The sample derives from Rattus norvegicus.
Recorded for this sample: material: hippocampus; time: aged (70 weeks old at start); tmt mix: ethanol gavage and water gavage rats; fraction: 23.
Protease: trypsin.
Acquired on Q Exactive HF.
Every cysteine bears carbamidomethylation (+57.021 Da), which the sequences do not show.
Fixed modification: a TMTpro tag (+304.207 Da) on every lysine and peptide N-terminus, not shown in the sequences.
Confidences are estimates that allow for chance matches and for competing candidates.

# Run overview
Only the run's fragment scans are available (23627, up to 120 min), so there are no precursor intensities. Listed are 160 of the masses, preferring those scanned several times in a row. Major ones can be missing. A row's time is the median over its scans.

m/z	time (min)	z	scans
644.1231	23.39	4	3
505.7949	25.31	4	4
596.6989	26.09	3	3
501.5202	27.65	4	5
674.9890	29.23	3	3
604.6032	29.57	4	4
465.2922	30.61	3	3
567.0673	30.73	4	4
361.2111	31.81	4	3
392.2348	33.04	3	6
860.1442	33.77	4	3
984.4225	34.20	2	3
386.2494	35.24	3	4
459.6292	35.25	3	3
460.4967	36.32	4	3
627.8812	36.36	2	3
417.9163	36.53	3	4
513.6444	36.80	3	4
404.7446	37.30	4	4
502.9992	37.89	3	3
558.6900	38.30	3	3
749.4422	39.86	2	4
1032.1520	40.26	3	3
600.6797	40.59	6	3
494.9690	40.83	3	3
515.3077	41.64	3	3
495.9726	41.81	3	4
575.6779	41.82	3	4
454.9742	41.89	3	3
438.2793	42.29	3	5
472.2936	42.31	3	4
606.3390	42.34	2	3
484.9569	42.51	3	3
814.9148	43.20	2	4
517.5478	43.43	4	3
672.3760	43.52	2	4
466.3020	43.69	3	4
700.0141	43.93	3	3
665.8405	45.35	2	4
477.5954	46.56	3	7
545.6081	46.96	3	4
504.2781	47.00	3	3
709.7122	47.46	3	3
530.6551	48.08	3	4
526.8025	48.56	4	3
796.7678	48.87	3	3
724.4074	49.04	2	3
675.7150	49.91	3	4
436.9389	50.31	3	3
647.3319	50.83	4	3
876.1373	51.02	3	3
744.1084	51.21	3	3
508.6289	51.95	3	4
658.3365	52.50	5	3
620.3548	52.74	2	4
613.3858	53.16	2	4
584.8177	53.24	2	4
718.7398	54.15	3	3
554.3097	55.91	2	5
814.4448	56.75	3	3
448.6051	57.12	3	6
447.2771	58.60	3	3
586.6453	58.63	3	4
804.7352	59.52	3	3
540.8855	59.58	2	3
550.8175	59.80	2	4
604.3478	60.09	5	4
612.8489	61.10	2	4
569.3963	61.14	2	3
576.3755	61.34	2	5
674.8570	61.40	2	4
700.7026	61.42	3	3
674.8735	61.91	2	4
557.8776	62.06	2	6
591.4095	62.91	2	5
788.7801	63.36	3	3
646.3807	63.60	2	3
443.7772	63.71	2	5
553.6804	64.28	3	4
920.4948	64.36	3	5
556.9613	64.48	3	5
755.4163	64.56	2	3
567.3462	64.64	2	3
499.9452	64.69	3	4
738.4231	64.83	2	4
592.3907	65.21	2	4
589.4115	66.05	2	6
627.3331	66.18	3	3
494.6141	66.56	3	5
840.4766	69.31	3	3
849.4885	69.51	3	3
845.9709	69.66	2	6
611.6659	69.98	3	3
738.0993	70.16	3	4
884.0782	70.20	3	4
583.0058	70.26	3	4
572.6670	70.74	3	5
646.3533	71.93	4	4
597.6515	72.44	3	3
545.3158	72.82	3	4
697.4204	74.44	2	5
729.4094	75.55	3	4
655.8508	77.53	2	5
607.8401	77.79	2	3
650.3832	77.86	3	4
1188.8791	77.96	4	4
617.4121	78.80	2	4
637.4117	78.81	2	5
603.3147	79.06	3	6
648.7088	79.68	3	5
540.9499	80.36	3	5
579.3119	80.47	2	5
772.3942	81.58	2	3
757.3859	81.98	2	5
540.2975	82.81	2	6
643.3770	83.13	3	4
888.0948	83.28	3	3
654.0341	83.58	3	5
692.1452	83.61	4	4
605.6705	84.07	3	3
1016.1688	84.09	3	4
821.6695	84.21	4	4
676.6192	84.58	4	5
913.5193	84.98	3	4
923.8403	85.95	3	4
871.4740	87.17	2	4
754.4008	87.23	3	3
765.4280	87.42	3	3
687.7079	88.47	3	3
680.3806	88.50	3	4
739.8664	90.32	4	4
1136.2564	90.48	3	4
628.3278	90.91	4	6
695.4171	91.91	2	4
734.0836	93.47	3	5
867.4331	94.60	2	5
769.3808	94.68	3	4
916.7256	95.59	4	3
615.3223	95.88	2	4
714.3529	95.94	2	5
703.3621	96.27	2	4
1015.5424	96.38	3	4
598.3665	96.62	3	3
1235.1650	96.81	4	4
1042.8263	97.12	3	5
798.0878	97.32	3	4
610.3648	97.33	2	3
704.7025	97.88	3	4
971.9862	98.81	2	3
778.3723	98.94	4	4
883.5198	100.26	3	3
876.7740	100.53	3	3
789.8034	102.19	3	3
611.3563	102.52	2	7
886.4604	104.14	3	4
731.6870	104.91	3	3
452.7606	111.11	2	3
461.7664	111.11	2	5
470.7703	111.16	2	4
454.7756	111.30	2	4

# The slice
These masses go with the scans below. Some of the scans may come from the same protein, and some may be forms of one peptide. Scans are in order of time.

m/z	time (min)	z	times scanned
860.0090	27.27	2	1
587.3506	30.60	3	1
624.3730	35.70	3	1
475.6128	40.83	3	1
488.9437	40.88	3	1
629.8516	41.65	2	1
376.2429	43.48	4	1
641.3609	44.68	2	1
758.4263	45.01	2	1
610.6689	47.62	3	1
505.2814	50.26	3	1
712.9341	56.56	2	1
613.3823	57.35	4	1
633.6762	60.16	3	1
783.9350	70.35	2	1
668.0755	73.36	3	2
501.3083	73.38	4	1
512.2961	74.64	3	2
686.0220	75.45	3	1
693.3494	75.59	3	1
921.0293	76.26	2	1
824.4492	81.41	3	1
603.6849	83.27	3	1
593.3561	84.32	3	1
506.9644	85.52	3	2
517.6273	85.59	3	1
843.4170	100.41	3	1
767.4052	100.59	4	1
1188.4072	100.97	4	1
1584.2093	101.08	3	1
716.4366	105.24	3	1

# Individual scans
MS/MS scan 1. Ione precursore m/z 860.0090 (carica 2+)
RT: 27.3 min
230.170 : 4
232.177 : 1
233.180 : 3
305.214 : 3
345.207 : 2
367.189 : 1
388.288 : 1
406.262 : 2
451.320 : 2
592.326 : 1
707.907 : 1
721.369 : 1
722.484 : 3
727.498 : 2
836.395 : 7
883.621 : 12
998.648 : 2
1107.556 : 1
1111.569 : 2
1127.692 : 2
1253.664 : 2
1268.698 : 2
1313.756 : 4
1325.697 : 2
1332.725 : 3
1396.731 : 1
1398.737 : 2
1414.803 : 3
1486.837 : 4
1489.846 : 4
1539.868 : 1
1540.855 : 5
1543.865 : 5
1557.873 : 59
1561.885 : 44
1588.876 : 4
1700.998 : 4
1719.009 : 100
Labelled peaks: 451.320 (y_1 +K), 883.621 (y_2 +K), 998.648 (y_3 +D), 1127.692 (y_4 +E), 1313.756 (y_6 +GE), 406.262 (b_1 +T), 592.326 (b_3 +GE), 721.369 (b_4 +E), 836.395 (b_5 +D), 1268.698 (b_6 +K), 1719.009 (p), 305.214 (cleaved tag)
Match: TGEEDKK [0.90]
Source protein: Small acidic protein (C1h11orf58, A6I8D2)

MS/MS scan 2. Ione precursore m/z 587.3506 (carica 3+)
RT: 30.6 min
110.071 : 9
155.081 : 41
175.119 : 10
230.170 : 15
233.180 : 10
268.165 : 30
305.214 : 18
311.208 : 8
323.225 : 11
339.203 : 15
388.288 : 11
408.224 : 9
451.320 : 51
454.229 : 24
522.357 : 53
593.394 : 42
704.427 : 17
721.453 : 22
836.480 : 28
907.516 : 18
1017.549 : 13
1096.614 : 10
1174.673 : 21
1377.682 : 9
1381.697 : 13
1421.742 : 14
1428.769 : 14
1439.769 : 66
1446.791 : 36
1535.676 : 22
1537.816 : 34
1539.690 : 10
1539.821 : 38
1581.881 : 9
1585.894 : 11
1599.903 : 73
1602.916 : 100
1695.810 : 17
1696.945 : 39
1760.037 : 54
Labelled peaks: 451.320 (y_1 +K), 1096.614 (b_4), 1760.037 (p), 305.214 (cleaved tag)
Match: EDKDVNK [0.45] or EDGEKAAK [0.15]
Different peptides fit this precursor.
Source protein: Tubby-related protein 4 (Tulp4, D3ZFM2), if the peptide is right

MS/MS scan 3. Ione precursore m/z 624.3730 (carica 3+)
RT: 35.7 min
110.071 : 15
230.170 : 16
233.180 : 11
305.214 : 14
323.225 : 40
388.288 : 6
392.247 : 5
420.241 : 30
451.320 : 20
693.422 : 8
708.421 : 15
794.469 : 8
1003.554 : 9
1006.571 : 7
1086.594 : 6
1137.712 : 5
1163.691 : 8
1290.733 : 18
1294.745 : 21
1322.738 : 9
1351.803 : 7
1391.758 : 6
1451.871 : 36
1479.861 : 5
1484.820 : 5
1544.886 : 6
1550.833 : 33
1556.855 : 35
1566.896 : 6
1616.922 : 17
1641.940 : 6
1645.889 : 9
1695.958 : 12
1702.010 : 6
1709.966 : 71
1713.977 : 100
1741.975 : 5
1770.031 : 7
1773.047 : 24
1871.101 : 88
Labelled peaks: 451.320 (y_1 +K), 708.421 (y_4 +GEA), 1451.871 (y_8), 420.241 (b_1 +D), 1163.691 (b_5), 392.247 (a_1), 1871.101 (p), 305.214 (cleaved tag)
Match: DPVKDGEAK [0.90]
Source protein: V-type proton ATPase catalytic subunit A (Atp6v1a, A0A1W2Q641)

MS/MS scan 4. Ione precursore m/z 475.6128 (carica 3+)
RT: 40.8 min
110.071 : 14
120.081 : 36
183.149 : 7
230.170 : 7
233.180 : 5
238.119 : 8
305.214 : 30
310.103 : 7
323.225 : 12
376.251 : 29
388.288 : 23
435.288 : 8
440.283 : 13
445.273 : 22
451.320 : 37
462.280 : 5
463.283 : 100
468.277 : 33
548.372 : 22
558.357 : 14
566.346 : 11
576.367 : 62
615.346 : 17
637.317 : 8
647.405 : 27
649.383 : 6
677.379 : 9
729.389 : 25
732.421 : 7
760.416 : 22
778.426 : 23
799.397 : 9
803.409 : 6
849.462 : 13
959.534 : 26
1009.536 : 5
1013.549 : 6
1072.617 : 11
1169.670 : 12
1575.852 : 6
Labelled peaks: 451.320 (y_1 +K), 566.346 (y_2 +D), 649.383 (y_3 +T[Dehydrated]), 778.426 (y_4 +E), 849.462 (y_5 +A), 376.251 (b_1 +A), 463.283 (b_2 +S), 576.367 (b_3 +L), 647.405 (b_4 +A), 760.416 (y_4-H2O), 445.273 (b_2-H2O), 558.357 (b_3-H2O), 435.288 (a_2), 548.372 (a_3), 305.214 (cleaved tag)
Match: ASLAET[Dehydrated]DK [0.80] or ASLAE[Dehydrated]TDK [0.10]
The fragments leave the site open.
Source protein: V-type proton ATPase catalytic subunit A (Atp6v1a, A0A1W2Q641)

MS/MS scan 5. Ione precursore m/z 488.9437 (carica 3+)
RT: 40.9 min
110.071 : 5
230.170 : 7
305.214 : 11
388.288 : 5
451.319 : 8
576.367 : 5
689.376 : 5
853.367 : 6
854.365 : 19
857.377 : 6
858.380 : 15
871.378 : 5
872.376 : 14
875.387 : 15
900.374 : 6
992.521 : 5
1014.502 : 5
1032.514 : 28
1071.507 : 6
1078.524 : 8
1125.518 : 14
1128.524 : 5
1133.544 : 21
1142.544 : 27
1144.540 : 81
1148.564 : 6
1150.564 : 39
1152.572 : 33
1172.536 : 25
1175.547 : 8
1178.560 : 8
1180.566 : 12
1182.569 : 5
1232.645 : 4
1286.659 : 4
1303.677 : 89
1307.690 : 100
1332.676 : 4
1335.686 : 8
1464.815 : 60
Labelled peaks: none
Match: no confident match

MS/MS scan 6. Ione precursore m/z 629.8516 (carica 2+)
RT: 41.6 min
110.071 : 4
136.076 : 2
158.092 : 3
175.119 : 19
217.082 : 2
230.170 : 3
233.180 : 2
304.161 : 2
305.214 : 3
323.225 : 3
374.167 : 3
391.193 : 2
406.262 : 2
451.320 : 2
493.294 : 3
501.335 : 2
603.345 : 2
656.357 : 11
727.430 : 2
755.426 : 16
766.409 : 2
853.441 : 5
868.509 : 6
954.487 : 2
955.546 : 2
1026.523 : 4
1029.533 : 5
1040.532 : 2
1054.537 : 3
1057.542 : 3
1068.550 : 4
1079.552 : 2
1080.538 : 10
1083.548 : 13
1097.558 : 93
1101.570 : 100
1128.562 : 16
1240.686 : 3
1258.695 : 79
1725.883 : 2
Labelled peaks: 175.119 (y_1 +R), 304.161 (y_2 +E), 391.193 (y_3 +S), 603.345 (y_5 +VL), 766.409 (y_6 +Y), 853.441 (y_7 +S), 406.262 (b_1 +T), 493.294 (b_2 +S), 656.357 (b_3 +Y), 755.426 (b_4 +V), 868.509 (b_5 +L), 955.546 (b_6 +S), 158.092 (y_1-NH3), 374.167 (y_3-NH3), 727.430 (a_4), 1258.695 (p), 136.076 (imm Y), 305.214 (cleaved tag)
Match: TSYVLSER [0.99]
Source protein: Alpha-mannosidase 2C1 (Man2c1, P21139)

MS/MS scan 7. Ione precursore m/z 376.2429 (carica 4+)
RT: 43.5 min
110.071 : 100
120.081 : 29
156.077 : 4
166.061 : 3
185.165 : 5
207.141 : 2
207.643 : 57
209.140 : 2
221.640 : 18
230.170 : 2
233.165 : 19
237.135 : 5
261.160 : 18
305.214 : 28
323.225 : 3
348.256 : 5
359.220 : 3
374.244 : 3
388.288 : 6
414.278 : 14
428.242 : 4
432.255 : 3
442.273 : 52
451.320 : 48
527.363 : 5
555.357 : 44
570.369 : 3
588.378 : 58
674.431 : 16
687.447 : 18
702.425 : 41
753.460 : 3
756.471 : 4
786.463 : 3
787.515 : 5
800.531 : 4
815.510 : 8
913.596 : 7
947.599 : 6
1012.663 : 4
Labelled peaks: 451.320 (y_1 +K), 588.378 (y_2 +H), 687.447 (y_3 +V), 800.531 (y_4 +I), 947.599 (y_5 +F), 442.273 (b_1 +H), 221.640 (b_1²⁺), 555.357 (b_2 +L), 702.425 (b_3 +F), 815.510 (b_4 +I), 570.369 (y_2-H2O), 414.278 (a_1), 527.363 (a_2), 674.431 (a_3), 787.515 (a_4), 209.140 (int(VH-CO)), 233.165 (int(LF-CO)), 237.135 (int(VH)), 261.160 (int(LF)), 374.244 (int(LFI)), 110.071 (imm H), 120.081 (imm F), 305.214 (cleaved tag)
Match: HLFIVHK [0.99]
Source protein: Zinc finger protein 532 (Zfp532, A0A0G2JZQ5)

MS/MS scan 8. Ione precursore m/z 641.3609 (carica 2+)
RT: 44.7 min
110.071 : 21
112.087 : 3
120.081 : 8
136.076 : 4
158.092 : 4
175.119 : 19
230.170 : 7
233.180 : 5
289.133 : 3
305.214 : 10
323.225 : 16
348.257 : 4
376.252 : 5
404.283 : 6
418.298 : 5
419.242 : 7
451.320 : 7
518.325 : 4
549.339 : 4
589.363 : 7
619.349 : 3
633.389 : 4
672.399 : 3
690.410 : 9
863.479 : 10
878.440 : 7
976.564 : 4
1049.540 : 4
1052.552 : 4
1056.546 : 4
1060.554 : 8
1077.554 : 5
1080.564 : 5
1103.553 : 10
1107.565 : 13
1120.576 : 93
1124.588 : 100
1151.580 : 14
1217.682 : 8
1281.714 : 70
Labelled peaks: 175.119 (y_1 +R), 419.242 (y_3 +LM), 878.440 (y_7), 404.283 (b_1 +V), 633.389 (b_3 +TQ), 863.479 (b_5 +TE), 976.564 (b_6 +L), 158.092 (y_1-NH3), 289.133 (y_2-NH3), 1281.714 (p), 112.087 (imm R-NH3), 305.214 (cleaved tag)
Match: VTQTELMR [0.90]
Source protein: A-kinase anchoring protein 9 (Akap9, A0A0G2K548)

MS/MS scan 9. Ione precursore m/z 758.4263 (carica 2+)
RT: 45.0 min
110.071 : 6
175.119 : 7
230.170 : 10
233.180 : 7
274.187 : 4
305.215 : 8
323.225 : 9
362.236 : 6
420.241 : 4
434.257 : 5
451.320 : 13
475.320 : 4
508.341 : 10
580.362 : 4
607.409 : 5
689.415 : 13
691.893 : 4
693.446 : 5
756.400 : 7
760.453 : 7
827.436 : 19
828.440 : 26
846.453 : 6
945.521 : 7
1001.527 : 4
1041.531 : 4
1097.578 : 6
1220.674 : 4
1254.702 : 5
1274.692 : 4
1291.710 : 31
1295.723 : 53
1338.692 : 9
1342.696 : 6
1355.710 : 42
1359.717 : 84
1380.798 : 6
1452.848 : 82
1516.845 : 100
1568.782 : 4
Labelled peaks: 175.119 (y_1 +R), 756.400 (y_8), 827.436 (y_9 +A), 1041.531 (y_11 +VD), 362.236 (b_1 +G), 475.320 (b_2 +L), 689.415 (b_4 +VD), 760.453 (b_5 +A), 1254.702 (b_11), 305.215 (cleaved tag)
Match: GLVDAPAPSAASR [0.90]
Source protein: Synapsin-2 (Syn2, Q63537)

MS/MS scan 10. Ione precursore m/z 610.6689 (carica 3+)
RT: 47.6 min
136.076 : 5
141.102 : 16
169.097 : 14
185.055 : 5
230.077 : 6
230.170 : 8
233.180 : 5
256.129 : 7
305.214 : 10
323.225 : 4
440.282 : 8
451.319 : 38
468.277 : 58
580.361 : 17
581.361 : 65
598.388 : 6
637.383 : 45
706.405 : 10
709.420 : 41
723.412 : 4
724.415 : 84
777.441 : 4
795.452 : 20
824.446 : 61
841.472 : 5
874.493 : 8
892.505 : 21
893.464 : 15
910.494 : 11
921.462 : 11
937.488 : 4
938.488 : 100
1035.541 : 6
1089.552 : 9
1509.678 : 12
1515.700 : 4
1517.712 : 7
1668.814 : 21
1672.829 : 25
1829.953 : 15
Labelled peaks: 451.319 (y_1 +K), 580.361 (y_2 +E), 637.383 (y_3 +G), 724.415 (y_4 +S), 795.452 (y_5 +A), 892.505 (y_6 +P), 468.277 (b_1 +Y), 581.361 (b_2 +L), 709.420 (b_3 +Q), 824.446 (b_4 +D), 938.488 (b_5 +N), 1035.541 (b_6 +P), 706.405 (y_4-H2O), 777.441 (y_5-H2O), 874.493 (y_6-H2O), 921.462 (b_5-NH3), 1089.552 (b_7-NH3), 440.282 (a_1), 910.494 (a_5), 141.102 (int(PA-CO)), 169.097 (int(PA)), 230.077 (int(DN)), 256.129 (int(PAS)), 136.076 (imm Y), 305.214 (cleaved tag)
Match: YLQDNPASGEK [0.99]
Source protein: Lanosterol 14-alpha demethylase (Cyp51a1, Q64654)

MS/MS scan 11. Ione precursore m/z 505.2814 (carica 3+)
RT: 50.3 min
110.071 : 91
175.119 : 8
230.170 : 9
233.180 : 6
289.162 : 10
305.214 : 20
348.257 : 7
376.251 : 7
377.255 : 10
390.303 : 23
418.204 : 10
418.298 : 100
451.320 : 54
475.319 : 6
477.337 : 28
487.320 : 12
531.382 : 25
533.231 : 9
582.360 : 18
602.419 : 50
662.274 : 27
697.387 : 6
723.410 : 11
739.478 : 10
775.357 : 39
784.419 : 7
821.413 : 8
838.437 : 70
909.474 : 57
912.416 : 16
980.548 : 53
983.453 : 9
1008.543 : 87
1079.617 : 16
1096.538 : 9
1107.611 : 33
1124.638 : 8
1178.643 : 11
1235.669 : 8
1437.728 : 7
Labelled peaks: 175.119 (y_1 +R), 289.162 (y_2 +N), 418.204 (y_3 +E), 533.231 (y_4 +D), 662.274 (y_5 +E), 775.357 (y_6 +L), 912.416 (y_7 +H), 983.453 (y_8 +A), 1096.538 (y_9 +L), 418.298 (b_1 +I), 531.382 (b_2 +L), 602.419 (b_3 +A), 739.478 (b_4 +H), 390.303 (a_1), 110.071 (imm H), 305.214 (cleaved tag)
Match: ILAHLEDENR [0.99]
Source protein: Dystrophin-related protein 2 (Drp2, Q9EPA0)

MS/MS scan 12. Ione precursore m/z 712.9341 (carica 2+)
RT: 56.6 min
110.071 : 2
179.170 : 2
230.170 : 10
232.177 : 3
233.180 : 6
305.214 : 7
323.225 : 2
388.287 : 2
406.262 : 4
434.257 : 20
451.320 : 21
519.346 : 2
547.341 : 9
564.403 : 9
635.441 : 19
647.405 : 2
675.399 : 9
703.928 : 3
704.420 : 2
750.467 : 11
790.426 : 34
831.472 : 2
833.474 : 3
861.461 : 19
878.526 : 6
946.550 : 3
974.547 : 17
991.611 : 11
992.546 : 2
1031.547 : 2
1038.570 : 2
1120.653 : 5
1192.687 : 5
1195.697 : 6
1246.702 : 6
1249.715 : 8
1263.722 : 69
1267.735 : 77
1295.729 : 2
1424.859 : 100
Labelled peaks: 451.320 (y_1 +K), 564.403 (y_2 +L), 635.441 (y_3 +A), 750.467 (y_4 +D), 878.526 (y_5 +Q), 991.611 (y_6 +L), 434.257 (b_1 +E), 547.341 (b_2 +L), 675.399 (b_3 +Q), 790.426 (b_4 +D), 861.461 (b_5 +A), 974.547 (b_6 +L), 406.262 (a_1), 519.346 (a_2), 647.405 (a_3), 946.550 (a_6), 703.928 (p-H2O²⁺), 704.420 (p-NH3²⁺), 1424.859 (p), 305.214 (cleaved tag)
Match: ELQDALK [0.99]
Source protein: FAST kinase domain-containing protein 4 (Tbrg4, Q5M9G9)

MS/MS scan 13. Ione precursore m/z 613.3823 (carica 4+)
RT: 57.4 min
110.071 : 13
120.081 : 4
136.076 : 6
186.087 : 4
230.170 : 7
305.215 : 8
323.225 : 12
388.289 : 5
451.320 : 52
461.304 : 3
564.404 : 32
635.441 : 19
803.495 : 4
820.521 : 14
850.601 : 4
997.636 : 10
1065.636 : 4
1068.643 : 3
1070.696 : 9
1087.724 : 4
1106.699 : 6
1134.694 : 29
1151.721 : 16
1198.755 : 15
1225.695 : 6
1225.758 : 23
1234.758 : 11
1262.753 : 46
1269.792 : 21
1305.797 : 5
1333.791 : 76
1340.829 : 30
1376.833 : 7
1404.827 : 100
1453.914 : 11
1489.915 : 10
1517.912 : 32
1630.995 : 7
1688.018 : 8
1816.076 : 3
Labelled peaks: 451.320 (y_1 +K), 564.404 (y_2 +L), 635.441 (y_3 +A), 820.521 (y_5 +GQ), 850.601 (b_2 +KL), 997.636 (b_3 +M[Oxidation]), 1134.694 (b_4 +H), 1262.753 (b_5 +Q), 1333.791 (b_6 +A), 1404.827 (b_7 +A), 1517.912 (b_8 +L), 1630.995 (b_9 +L), 1688.018 (b_10 +G), 1816.076 (b_11 +Q), 803.495 (y_5-NH3), 1070.696 (b_4-CH4SO), 1198.755 (b_5-CH4SO), 1269.792 (b_6-CH4SO), 1340.829 (b_7-CH4SO), 1453.914 (b_8-CH4SO), 1106.699 (a_4), 1234.758 (a_5), 1305.797 (a_6), 1376.833 (a_7), 1489.915 (a_8), 1225.758 (p²⁺), 186.087 (int(GQ)), 110.071 (imm H), 305.215 (cleaved tag)
Match: KLM[Oxidation]HQAALLGQALK [0.99]
Source protein: Thioredoxin reductase 1, cytoplasmic (Txnrd1, O89049)

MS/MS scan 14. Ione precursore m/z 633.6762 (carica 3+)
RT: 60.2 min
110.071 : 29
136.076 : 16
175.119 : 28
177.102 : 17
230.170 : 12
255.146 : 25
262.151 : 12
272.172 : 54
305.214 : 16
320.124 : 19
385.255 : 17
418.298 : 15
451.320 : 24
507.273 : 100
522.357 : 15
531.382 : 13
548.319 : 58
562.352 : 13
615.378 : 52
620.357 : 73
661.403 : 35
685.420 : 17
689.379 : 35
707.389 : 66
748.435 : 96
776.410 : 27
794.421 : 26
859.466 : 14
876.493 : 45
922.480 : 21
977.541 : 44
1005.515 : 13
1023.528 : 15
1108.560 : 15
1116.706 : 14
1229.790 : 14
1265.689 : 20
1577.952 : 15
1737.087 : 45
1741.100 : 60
Labelled peaks: 175.119 (y_1 +R), 272.172 (y_2 +P), 385.255 (y_3 +I), 548.319 (y_4 +Y), 661.403 (y_5 +I), 748.435 (y_6 +S), 876.493 (y_7 +Q), 977.541 (y_8 +T), 507.273 (b_2 +SD), 620.357 (b_3 +I), 707.389 (b_4 +S), 794.421 (b_5 +S), 922.480 (b_6 +Q), 1023.528 (b_7 +T), 255.146 (y_2-NH3), 859.466 (y_7-NH3), 689.379 (b_4-H2O), 776.410 (b_5-H2O), 1005.515 (b_7-H2O), 136.076 (imm Y), 305.214 (cleaved tag)
Match: SDISSQTQSIYIPR [0.99]
Source protein: V-type proton ATPase catalytic subunit A (Atp6v1a, A0A1W2Q641)

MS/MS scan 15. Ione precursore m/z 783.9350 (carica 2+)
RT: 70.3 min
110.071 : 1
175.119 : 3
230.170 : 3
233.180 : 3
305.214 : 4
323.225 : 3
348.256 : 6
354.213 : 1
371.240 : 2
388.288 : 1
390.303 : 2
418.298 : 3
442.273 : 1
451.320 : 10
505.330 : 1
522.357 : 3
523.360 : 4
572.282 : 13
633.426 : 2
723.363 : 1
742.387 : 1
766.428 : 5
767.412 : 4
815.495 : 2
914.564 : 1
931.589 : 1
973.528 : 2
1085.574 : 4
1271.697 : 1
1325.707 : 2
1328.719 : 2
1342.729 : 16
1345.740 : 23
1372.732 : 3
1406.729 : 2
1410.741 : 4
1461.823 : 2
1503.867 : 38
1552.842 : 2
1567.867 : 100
Labelled peaks: 175.119 (y_1 +R), 371.240 (y_3 +PV), 418.298 (b_1 +L), 505.330 (b_2 +S), 354.213 (y_3-NH3), 572.282 (y_4-NH3), 1085.574 (y_9-CH4SO), 815.495 (b_5-CH4SO), 914.564 (b_6-CH4SO), 390.303 (a_1), 305.214 (cleaved tag)
Match: LSM[Oxidation]VQVW[Dioxidation]PVR [0.40]
Source protein: V-type proton ATPase catalytic subunit A (Atp6v1a, A0A1W2Q641), if the peptide is right

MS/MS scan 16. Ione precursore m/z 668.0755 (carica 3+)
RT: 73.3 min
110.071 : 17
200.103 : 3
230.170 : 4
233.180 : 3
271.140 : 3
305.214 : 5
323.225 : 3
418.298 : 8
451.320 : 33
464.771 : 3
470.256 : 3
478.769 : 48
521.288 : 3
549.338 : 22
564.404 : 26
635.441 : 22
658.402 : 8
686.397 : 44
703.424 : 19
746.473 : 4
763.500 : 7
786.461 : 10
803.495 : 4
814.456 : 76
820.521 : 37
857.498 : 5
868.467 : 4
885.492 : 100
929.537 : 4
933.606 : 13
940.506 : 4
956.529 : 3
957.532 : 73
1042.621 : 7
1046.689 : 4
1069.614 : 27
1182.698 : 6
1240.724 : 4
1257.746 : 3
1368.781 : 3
Compared with scan 13, the neutral mass is about 448.30 Da lighter. Recurring here: scan 13's y_1, y_2, y_3 and y_5. Moved by the same mass: scan 13's b_3 to 549.338 (b_2 here), b_4 to 686.397 (b_3 here), b_5 to 814.456 (b_4 here), b_6 to 885.492 (b_5 here), b_7 to 956.529 (b_6 here).
Labelled peaks: 451.320 (y_1 +K), 564.404 (y_2 +L), 635.441 (y_3 +A), 763.500 (y_4 +Q), 820.521 (y_5 +G), 933.606 (y_6 +L), 1046.689 (y_7 +L), 418.298 (b_1 +L), 549.338 (b_2 +M), 686.397 (b_3 +H), 814.456 (b_4 +Q), 885.492 (b_5 +A), 956.529 (b_6 +A), 478.769 (b_6²⁺), 1069.614 (b_7 +L), 1182.698 (b_8 +L), 746.473 (y_4-NH3), 803.495 (y_5-NH3), 868.467 (b_5-NH3), 470.256 (b_6-NH3²⁺), 658.402 (a_3), 786.461 (a_4), 857.498 (a_5), 200.103 (int(QA)), 271.140 (int(QAA)), 110.071 (imm H), 305.214 (cleaved tag)
Match: LMHQAALLGQALK [0.99]
Source protein: Thioredoxin reductase 1, cytoplasmic (Txnrd1, O89049)

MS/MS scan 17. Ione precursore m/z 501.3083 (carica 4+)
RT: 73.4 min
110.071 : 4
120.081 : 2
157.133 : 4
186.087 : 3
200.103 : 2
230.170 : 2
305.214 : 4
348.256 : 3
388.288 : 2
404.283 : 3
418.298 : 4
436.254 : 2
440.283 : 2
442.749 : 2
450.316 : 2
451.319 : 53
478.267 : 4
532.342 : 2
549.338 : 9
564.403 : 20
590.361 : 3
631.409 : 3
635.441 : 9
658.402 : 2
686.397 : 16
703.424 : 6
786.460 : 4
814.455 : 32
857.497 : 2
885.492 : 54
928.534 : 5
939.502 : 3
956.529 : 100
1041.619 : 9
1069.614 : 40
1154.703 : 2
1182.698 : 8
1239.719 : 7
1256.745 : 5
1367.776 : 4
Same neutral mass as scan 16, in a different charge state and at about the same time. Recurring here: scan 16's b_4, b_5, b_6, b_7, b_8, y_1, y_2 and y_3.
Labelled peaks: 451.319 (y_1 +K), 564.403 (y_2 +L), 635.441 (y_3 +A), 418.298 (b_1 +L), 549.338 (b_2 +M), 686.397 (b_3 +H), 814.455 (b_4 +Q), 885.492 (b_5 +A), 956.529 (b_6 +A), 1069.614 (b_7 +L), 1182.698 (b_8 +L), 1239.719 (b_9 +G), 1367.776 (b_10 +Q), 939.502 (b_6-NH3), 658.402 (a_3), 786.460 (a_4), 857.497 (a_5), 928.534 (a_6), 1041.619 (a_7), 1154.703 (a_8), 186.087 (int(GQ)), 200.103 (int(QA)), 110.071 (imm H), 305.214 (cleaved tag)
Match: LMHQAALLGQALK [0.99]
Source protein: Thioredoxin reductase 1, cytoplasmic (Txnrd1, O89049)

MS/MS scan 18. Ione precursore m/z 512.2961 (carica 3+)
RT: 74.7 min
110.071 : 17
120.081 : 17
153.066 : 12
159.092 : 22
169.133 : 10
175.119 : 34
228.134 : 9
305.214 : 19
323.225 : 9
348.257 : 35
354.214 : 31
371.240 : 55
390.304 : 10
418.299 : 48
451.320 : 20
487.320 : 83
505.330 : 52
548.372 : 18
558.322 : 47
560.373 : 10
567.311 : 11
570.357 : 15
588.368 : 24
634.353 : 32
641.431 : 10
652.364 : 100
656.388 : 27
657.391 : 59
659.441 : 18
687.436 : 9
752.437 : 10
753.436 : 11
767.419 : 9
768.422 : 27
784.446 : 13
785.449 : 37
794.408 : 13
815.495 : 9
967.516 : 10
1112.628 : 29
Labelled peaks: 175.119 (y_1 +R), 371.240 (y_3 +PV), 656.388 (y_5 +VW), 784.446 (y_6 +Q), 418.299 (b_1 +L), 505.330 (b_2 +S), 652.364 (b_3 +M[Oxidation]), 354.214 (y_3-NH3), 767.419 (y_6-NH3), 487.320 (b_2-H2O), 588.368 (b_3-CH4SO), 634.353 (b_3-H2O), 687.436 (b_4-CH4SO), 815.495 (b_5-CH4SO), 390.304 (a_1), 228.134 (int(VQ)), 159.092 (imm W), 305.214 (cleaved tag)
Match: LSM[Oxidation]VQVWPVR [0.99]
Source protein: V-type proton ATPase catalytic subunit A (Atp6v1a, A0A1W2Q641)

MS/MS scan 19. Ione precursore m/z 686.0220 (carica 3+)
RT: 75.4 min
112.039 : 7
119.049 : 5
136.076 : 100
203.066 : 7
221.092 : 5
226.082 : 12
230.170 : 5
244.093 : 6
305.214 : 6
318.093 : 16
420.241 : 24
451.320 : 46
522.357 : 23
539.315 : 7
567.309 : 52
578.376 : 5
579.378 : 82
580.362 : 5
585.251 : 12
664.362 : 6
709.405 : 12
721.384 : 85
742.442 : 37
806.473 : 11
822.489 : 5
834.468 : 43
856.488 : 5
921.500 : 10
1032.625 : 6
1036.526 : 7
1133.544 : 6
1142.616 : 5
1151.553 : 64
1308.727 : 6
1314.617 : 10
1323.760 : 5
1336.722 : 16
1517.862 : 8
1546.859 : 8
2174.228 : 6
Labelled peaks: 451.320 (y_1 +K), 522.357 (y_2 +A), 579.378 (y_3 +G), 742.442 (y_4 +Y), 420.241 (b_1 +D), 567.309 (b_2 +F), 664.362 (b_3 +P), 721.384 (b_4 +G), 834.468 (b_5 +L), 921.500 (b_6 +S), 1036.526 (b_7 +D), 1151.553 (b_8 +D), 1314.617 (b_9 +Y), 1133.544 (b_8-H2O), 539.315 (a_2), 806.473 (a_5), 203.066 (int(SD)), 221.092 (int(YG)), 318.093 (int(SDD)), 585.251 (int(PGLSDD)), 136.076 (imm Y), 305.214 (cleaved tag)
Match: DFPGLSDDYYGAK [0.99]
Source protein: Disks large homolog 3 (Dlg3, Q62936)

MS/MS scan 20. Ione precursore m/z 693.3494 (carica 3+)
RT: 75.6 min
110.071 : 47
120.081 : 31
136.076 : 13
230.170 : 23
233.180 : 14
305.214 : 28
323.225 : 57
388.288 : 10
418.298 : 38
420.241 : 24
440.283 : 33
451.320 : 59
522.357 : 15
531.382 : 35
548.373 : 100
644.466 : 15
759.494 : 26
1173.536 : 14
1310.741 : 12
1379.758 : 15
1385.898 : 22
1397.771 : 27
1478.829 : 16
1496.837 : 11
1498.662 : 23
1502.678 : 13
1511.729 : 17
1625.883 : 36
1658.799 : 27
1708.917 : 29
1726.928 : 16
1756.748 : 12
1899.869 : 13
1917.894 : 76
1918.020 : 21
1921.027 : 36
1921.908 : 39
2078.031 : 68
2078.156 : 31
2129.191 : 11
Labelled peaks: 451.320 (y_1 +K), 522.357 (y_2 +A), 1511.729 (y_11), 1658.799 (y_12 +F), 420.241 (b_1 +D), 1173.536 (b_8), 2078.031 (p), 120.081 (imm F), 136.076 (imm Y), 305.214 (cleaved tag)
Match: DFPGLSDDYYGAK, carrying a sodium ion in place of a proton (+21.982 Da) at an undetermined site [0.40]
Source protein: Disks large homolog 3 (Dlg3, Q62936), if the peptide is right

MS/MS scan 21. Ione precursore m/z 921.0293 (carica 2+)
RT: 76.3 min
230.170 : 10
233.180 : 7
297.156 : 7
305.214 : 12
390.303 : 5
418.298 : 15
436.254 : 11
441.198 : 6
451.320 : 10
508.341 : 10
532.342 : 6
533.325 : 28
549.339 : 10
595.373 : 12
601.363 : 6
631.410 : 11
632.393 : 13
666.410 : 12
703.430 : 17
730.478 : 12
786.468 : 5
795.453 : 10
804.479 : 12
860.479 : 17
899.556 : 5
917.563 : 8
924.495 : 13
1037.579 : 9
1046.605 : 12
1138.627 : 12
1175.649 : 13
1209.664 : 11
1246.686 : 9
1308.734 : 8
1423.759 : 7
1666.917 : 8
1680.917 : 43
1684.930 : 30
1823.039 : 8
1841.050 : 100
Labelled peaks: 451.320 (y_1 +K), 508.341 (y_2 +G), 595.373 (y_3 +S), 666.410 (y_4 +A), 795.453 (y_5 +E), 924.495 (y_6 +E), 1037.579 (y_7 +L), 1138.627 (y_8 +T), 1209.664 (y_9 +A), 1308.734 (y_10 +V), 1423.759 (y_11 +D), 418.298 (b_1 +L), 533.325 (b_2 +D), 632.393 (b_3 +V), 703.430 (b_4 +A), 804.479 (b_5 +T), 917.563 (b_6 +L), 1046.605 (b_7 +E), 1175.649 (b_8 +E), 1246.686 (b_9 +A), 786.468 (b_5-H2O), 899.556 (b_6-H2O), 390.303 (a_1), 1841.050 (p), 305.214 (cleaved tag)
Match: LDVATLEEASGK [0.99]
Source protein: Ephrin type-A receptor 7 (Epha7, P54759)

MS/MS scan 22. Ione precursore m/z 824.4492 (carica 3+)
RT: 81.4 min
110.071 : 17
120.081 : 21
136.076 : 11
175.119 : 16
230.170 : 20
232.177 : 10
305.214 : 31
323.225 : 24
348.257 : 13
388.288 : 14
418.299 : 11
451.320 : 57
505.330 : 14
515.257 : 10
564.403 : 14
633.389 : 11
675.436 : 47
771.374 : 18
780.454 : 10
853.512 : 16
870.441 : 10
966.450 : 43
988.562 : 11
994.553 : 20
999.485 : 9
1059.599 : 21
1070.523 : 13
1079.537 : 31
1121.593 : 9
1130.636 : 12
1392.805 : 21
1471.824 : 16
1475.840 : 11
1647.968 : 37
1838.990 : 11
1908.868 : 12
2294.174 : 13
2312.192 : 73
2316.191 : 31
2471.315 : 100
Labelled peaks: 451.320 (y_1 +K), 564.403 (y_2 +L), 1392.805 (y_9), 505.330 (b_2 +TV), 966.450 (b_6), 1079.537 (b_7 +L), 675.436 (y_3-NH3), 136.076 (imm Y), 305.214 (cleaved tag)
Match: TVCGEDLPPLTYEQLK [0.90]
Source protein: Lanosterol 14-alpha demethylase (Cyp51a1, Q64654)

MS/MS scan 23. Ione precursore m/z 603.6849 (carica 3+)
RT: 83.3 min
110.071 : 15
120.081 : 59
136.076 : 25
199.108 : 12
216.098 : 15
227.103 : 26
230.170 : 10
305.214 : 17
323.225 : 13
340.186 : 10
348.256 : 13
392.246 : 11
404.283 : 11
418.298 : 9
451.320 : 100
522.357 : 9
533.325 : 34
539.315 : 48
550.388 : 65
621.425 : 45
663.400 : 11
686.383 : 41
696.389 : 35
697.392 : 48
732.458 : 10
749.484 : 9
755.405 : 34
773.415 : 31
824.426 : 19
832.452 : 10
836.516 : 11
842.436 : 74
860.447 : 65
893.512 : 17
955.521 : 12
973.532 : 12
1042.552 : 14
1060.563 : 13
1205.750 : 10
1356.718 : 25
Labelled peaks: 451.320 (y_1 +K), 550.388 (y_2 +V), 621.425 (y_3 +A), 749.484 (y_4 +Q), 836.516 (y_5 +S), 392.246 (b_1 +S), 539.315 (b_2 +F), 686.383 (b_3 +F), 773.415 (b_4 +S), 860.447 (b_5 +S), 973.532 (b_6 +L), 1060.563 (b_7 +S), 732.458 (y_4-NH3), 755.405 (b_4-H2O), 842.436 (b_5-H2O), 955.521 (b_6-H2O), 1042.552 (b_7-H2O), 832.452 (a_5), 216.098 (int(SQ)), 120.081 (imm F), 305.214 (cleaved tag)
Match: SFFSSLSQAVK [0.99]
Source protein: Synapsin-2 (Syn2, Q63537)

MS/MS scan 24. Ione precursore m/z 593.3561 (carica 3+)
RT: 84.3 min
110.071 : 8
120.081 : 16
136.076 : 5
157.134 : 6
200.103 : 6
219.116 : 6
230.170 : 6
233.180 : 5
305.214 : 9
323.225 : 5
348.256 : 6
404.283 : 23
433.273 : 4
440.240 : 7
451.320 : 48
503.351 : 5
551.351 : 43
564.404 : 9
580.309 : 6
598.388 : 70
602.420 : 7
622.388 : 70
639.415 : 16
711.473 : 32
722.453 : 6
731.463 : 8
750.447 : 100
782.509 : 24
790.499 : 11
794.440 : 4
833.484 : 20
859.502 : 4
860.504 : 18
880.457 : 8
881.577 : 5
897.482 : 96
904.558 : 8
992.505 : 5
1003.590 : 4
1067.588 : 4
Labelled peaks: 451.320 (y_1 +K), 598.388 (y_2 +F), 711.473 (y_3 +I), 782.509 (y_4 +A), 881.577 (y_5 +V), 404.283 (b_1 +V), 551.351 (b_2 +F), 622.388 (b_3 +A), 750.447 (b_4 +Q), 897.482 (b_5 +M[Oxidation]), 1067.588 (b_7 +VA), 833.484 (b_5-CH4SO), 880.457 (b_5-NH3), 1003.590 (b_7-CH4SO), 722.453 (a_4), 200.103 (int(AQ)), 120.081 (imm F), 305.214 (cleaved tag)
Match: VFAQM[Oxidation]VAIFK [0.99]
Source protein: Synapsin-2 (Syn2, Q63537)

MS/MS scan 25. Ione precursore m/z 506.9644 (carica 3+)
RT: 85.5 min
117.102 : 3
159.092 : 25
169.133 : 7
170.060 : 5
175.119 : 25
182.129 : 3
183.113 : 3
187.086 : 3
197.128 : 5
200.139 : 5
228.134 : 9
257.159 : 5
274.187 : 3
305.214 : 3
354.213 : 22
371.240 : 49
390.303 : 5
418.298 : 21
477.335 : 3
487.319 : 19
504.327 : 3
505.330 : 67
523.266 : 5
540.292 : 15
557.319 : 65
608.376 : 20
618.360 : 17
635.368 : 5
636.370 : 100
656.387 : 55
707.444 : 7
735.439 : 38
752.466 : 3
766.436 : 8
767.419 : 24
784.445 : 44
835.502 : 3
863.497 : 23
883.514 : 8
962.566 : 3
Against scan 18, the neutral mass is about 16.00 Da lighter. The peaks in common include scan 18's b_1, b_2, y_1, y_3, y_5 and y_6. Moved by the same mass: that scan's b_3 to 636.370.
Labelled peaks: 175.119 (y_1 +R), 274.187 (y_2 +V), 371.240 (y_3 +P), 557.319 (y_4 +W), 656.387 (y_5 +V), 784.445 (y_6 +Q), 883.514 (y_7 +V), 418.298 (b_1 +L), 505.330 (b_2 +S), 636.370 (b_3 +M), 735.439 (b_4 +V), 863.497 (b_5 +Q), 962.566 (b_6 +V), 257.159 (y_2-NH3), 354.213 (y_3-NH3), 540.292 (y_4-NH3), 767.419 (y_6-NH3), 487.319 (b_2-H2O), 618.360 (b_3-H2O), 390.303 (a_1), 477.335 (a_2), 608.376 (a_3), 707.444 (a_4), 835.502 (a_5), 169.133 (int(PV-CO)), 197.128 (int(PV)), 200.139 (int(VQ-CO)), 228.134 (int(VQ)), 159.092 (imm W), 305.214 (cleaved tag)
Match: LSMVQVWPVR [0.99]
Source protein: V-type proton ATPase catalytic subunit A (Atp6v1a, A0A1W2Q641)

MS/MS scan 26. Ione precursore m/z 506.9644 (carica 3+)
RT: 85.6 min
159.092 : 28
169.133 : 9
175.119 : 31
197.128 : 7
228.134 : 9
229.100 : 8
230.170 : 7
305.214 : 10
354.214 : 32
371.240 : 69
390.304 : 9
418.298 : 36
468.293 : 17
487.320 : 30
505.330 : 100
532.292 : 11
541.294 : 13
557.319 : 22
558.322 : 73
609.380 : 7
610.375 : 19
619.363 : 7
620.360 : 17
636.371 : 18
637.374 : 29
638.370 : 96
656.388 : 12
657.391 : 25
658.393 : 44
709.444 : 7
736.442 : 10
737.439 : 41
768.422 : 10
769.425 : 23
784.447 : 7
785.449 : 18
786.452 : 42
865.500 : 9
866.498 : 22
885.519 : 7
Same precursor as scan 25 and at about the same time. The peaks in common include scan 25's b_1, b_2, b_3, y_1, y_3, y_4, y_5 and y_6.
Labelled peaks: 175.119 (y_1 +R), 371.240 (y_3 +PV), 557.319 (y_4 +W), 656.388 (y_5 +V), 784.447 (y_6 +Q), 418.298 (b_1 +L), 505.330 (b_2 +S), 636.371 (b_3 +M), 354.214 (y_3-NH3), 487.320 (b_2-H2O), 390.304 (a_1), 169.133 (int(PV-CO)), 197.128 (int(PV)), 228.134 (int(VQ)), 159.092 (imm W), 305.214 (cleaved tag)
Match: LSMVQVWPVR [0.99]
Source protein: V-type proton ATPase catalytic subunit A (Atp6v1a, A0A1W2Q641)

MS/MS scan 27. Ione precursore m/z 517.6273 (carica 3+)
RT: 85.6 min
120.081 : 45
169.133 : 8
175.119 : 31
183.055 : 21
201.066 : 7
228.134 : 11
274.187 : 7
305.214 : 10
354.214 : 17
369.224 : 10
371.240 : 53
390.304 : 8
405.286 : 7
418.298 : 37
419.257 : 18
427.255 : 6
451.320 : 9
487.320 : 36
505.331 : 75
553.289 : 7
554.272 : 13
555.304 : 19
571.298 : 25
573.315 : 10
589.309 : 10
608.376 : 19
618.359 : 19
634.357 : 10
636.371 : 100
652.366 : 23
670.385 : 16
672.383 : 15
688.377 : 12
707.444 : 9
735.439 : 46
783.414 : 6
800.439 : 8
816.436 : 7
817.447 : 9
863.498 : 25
Against scan 25, this peptide measures about 31.99 Da heavier. The peaks in common include scan 25's b_1, b_2, b_3, b_4, b_5, y_1, y_2 and y_3. Shifted by that mass: scan 25's y_4 to 589.309, y_5 to 688.377, y_6 to 816.436.
Labelled peaks: 175.119 (y_1 +R), 274.187 (y_2 +V), 371.240 (y_3 +P), 589.309 (y_4 +W[Dioxidation]), 688.377 (y_5 +V), 816.436 (y_6 +Q), 418.298 (b_1 +L), 505.331 (b_2 +S), 636.371 (b_3 +M), 735.439 (b_4 +V), 863.498 (b_5 +Q), 354.214 (y_3-NH3), 571.298 (y_4-H2O), 487.320 (b_2-H2O), 618.359 (b_3-H2O), 390.304 (a_1), 608.376 (a_3), 707.444 (a_4), 228.134 (int(VQ)), 305.214 (cleaved tag)
Match: LSMVQVW[Dioxidation]PVR [0.90]
Source protein: V-type proton ATPase catalytic subunit A (Atp6v1a, A0A1W2Q641)

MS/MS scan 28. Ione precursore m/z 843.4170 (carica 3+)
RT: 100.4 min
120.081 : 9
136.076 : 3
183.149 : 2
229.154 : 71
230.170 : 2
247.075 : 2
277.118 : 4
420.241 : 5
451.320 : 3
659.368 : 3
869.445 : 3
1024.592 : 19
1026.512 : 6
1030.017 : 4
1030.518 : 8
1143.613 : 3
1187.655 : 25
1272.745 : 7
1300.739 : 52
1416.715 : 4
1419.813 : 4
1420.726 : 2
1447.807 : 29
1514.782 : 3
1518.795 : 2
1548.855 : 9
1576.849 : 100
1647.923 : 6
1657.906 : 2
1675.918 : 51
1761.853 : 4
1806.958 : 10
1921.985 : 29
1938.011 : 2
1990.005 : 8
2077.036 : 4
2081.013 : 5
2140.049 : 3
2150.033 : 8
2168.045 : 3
Labelled peaks: 229.154 (y_2 +PL), 420.241 (b_1 +D), 1024.592 (b_4 +GKD), 1187.655 (b_5 +Y), 1300.739 (b_6 +I), 1447.807 (b_7 +F), 1576.849 (b_8 +E), 1675.918 (b_9 +V), 1806.958 (b_10 +M), 1921.985 (b_11 +D), 1657.906 (b_9-H2O), 1272.745 (a_6), 1419.813 (a_7), 1548.855 (a_8), 1647.923 (a_9), 247.075 (int(MD)), 277.118 (int(FE)), 120.081 (imm F), 136.076 (imm Y)
Match: DGKDYIFEVMDCSMPL [0.99]
Source protein: Synapsin-2 (Syn2, Q63537)

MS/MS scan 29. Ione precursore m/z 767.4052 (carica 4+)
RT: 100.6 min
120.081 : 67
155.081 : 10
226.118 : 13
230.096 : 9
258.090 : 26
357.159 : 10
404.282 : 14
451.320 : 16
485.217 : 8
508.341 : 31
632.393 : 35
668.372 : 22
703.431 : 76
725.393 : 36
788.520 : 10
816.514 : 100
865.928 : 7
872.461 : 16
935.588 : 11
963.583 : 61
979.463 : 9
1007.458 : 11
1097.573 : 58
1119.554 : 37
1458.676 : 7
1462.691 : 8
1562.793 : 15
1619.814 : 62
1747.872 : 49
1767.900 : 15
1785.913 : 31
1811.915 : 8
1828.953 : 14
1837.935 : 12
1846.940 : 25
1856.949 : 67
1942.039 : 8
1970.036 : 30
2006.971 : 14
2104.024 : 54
Labelled peaks: none
Match: none found

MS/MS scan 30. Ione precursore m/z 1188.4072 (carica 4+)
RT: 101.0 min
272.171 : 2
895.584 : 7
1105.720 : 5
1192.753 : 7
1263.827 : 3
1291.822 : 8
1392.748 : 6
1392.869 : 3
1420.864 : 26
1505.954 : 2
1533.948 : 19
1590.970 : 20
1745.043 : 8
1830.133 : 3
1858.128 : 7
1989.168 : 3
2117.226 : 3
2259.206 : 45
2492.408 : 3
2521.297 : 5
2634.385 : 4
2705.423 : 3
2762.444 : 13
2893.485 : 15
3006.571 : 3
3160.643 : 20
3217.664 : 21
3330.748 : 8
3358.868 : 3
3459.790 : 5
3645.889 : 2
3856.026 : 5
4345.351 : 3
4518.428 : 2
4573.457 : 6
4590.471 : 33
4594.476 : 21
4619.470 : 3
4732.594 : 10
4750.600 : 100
Labelled peaks: 272.171 (y_2 +PR), 1392.748 (y_12), 2259.206 (y_20), 2521.297 (y_22 +FD), 2634.385 (y_23 +I), 2705.423 (y_24 +A), 2762.444 (y_25 +G), 2893.485 (y_26 +M), 3006.571 (y_27 +I), 3160.643 (y_29 +PG), 3217.664 (y_30 +G), 3330.748 (y_31 +L), 3459.790 (y_32 +E), 3645.889 (y_34 +SV), 3856.026 (y_36 +PL), 4345.351 (y_38 +GK), 895.584 (b_3 +TGK), 1105.720 (b_5 +PL), 1192.753 (b_6 +S), 1291.822 (b_7 +V), 1420.864 (b_8 +E), 1533.948 (b_9 +L), 1590.970 (b_10 +G), 1745.043 (b_12 +PG), 1858.128 (b_13 +I), 1989.168 (b_14 +M), 2117.226 (b_16 +GA), 2492.408 (b_19 +IFD), 3358.868 (b_27), 1263.827 (a_7), 1392.869 (a_8), 1505.954 (a_9), 1830.133 (a_13), 4750.600 (p)
Match: TGKPLSVELGPGIMGAIFDGIQRPLSDISSQTQSIYIPR [0.90]
Source protein: V-type proton ATPase catalytic subunit A (Atp6v1a, A0A1W2Q641)

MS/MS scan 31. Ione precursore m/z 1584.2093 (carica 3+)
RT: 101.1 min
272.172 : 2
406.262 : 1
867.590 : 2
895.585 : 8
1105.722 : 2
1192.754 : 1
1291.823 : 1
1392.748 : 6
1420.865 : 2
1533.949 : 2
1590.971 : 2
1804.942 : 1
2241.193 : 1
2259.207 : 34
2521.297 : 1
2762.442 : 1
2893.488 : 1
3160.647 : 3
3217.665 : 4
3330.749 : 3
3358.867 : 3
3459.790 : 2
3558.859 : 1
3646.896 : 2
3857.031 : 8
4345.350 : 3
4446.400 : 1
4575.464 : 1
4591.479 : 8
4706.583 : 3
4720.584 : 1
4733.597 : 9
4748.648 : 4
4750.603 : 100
Same neutral mass as scan 30, in a different charge state and at about the same time. Shared peaks include that scan's y_22, y_25, y_26, y_29, y_30, y_31, y_32 and y_38.
Labelled peaks: 272.172 (y_2 +PR), 1392.748 (y_12), 1804.942 (y_16), 2259.207 (y_20), 2521.297 (y_22 +FD), 2762.442 (y_25 +GAI), 2893.488 (y_26 +M), 3160.647 (y_29 +PGI), 3217.665 (y_30 +G), 3330.749 (y_31 +L), 3459.790 (y_32 +E), 3558.859 (y_33 +V), 4345.350 (y_38), 406.262 (b_1 +T), 895.585 (b_3 +GK), 1105.722 (b_5 +PL), 1192.754 (b_6 +S), 1291.823 (b_7 +V), 1420.865 (b_8 +E), 1533.949 (b_9 +L), 1590.971 (b_10 +G), 3358.867 (b_27), 2241.193 (y_20-H2O), 867.590 (a_3), 4750.603 (p)
Match: TGKPLSVELGPGIMGAIFDGIQRPLSDISSQTQSIYIPR [0.90]
Source protein: V-type proton ATPase catalytic subunit A (Atp6v1a, A0A1W2Q641)

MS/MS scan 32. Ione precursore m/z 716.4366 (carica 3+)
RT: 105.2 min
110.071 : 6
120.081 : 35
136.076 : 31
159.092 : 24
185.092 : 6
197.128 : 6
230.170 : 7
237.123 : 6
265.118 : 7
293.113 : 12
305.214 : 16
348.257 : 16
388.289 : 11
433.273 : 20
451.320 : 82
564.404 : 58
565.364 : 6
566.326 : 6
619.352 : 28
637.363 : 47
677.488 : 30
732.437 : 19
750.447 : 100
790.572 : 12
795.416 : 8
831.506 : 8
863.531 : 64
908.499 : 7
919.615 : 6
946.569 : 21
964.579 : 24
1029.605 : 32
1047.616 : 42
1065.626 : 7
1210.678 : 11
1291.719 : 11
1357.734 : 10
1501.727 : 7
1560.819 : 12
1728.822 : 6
Labelled peaks: 451.320 (y_1 +K), 564.404 (y_2 +L), 677.488 (y_3 +L), 790.572 (y_4 +I), 919.615 (y_5 +E), 566.326 (b_2 +FN), 637.363 (b_3 +A), 750.447 (b_4 +L), 863.531 (b_5 +I), 964.579 (b_6 +T), 1065.626 (b_7 +T), 1357.734 (b_9 +YE), 619.352 (b_3-H2O), 732.437 (b_4-H2O), 946.569 (b_6-H2O), 1047.616 (b_7-H2O), 1210.678 (b_8-H2O), 237.123 (int(TY-CO)), 265.118 (int(TY)), 293.113 (int(YE)), 120.081 (imm F), 136.076 (imm Y), 305.214 (cleaved tag)
Match: FNALITTYEILLK [0.99]
Source protein: Chromodomain helicase DNA binding protein 2 (Chd2, A0A0G2KA92)

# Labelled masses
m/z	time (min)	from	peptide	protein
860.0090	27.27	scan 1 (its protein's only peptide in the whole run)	TGEEDKK	C1h11orf58 (rests on one peptide)
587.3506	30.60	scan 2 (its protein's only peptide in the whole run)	EDKDVNK (only a guess)	Tulp4, if the peptide is right (rests on one peptide)
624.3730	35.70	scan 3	DPVKDGEAK	Atp6v1a
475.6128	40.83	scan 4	ASLAET[Dehydrated]DK (site uncertain)	Atp6v1a
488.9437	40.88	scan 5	unassigned	-
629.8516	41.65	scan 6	TSYVLSER	Man2c1
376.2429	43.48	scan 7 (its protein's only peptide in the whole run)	HLFIVHK	Zfp532 (rests on one peptide)
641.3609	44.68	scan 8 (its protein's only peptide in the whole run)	VTQTELMR	Akap9 (rests on one peptide)
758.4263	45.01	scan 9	GLVDAPAPSAASR	Syn2
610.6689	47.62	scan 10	YLQDNPASGEK	Cyp51a1
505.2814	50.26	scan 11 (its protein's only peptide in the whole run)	ILAHLEDENR	Drp2 (rests on one peptide)
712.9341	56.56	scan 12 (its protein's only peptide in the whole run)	ELQDALK	Tbrg4 (rests on one peptide)
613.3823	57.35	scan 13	KLM[Oxidation]HQAALLGQALK	Txnrd1
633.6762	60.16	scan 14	SDISSQTQSIYIPR	Atp6v1a
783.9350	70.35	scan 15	LSM[Oxidation]VQVW[Dioxidation]PVR (only a guess)	Atp6v1a, if the peptide is right
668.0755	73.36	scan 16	LMHQAALLGQALK	Txnrd1
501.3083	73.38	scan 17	LMHQAALLGQALK	Txnrd1
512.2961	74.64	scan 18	LSM[Oxidation]VQVWPVR	Atp6v1a
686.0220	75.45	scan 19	DFPGLSDDYYGAK	Dlg3
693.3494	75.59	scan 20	DFPGLSDDYYGAK and a sodium ion in place of a proton (+21.982 Da), position not fixed by the fragments (only a guess)	Dlg3, if the peptide is right
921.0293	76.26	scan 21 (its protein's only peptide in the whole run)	LDVATLEEASGK	Epha7 (rests on one peptide)
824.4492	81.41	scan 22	TVCGEDLPPLTYEQLK	Cyp51a1
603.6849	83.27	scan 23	SFFSSLSQAVK	Syn2
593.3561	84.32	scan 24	VFAQM[Oxidation]VAIFK	Syn2
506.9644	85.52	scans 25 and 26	LSMVQVWPVR	Atp6v1a
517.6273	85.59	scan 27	LSMVQVW[Dioxidation]PVR	Atp6v1a
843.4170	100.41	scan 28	DGKDYIFEVMDCSMPL	Syn2
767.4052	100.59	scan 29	unassigned	-
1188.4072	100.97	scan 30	TGKPLSVELGPGIMGAIFDGIQRPLSDISSQTQSIYIPR	Atp6v1a
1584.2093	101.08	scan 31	TGKPLSVELGPGIMGAIFDGIQRPLSDISSQTQSIYIPR	Atp6v1a
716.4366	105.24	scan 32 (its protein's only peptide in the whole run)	FNALITTYEILLK	Chd2 (rests on one peptide)

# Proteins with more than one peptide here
- Scans 3, 4, 14, 18, 25, 26, 27, 30 and 31: 5 peptides of V-type proton ATPase catalytic subunit A (Atp6v1a, A0A1W2Q641). These scans cover residues 128-166, 249-258, 545-552 and 634-642 of its 663 residues. Scan 15 may belong here too.
- Scans 9, 23, 24 and 28: 4 peptides of Synapsin-2 (Syn2, Q63537). These scans cover residues 83-93, 100-112, 229-238 and 380-395 of its 586 residues.
- Scans 10 and 22: 2 peptides of Lanosterol 14-alpha demethylase (Cyp51a1, Q64654). These scans cover residues 343-358 and 426-436 of its 503 residues.
- Scans 13, 16 and 17: 2 peptides of Thioredoxin reductase 1, cytoplasmic (Txnrd1, O89049). These scans cover residues 68-81 of its 499 residues.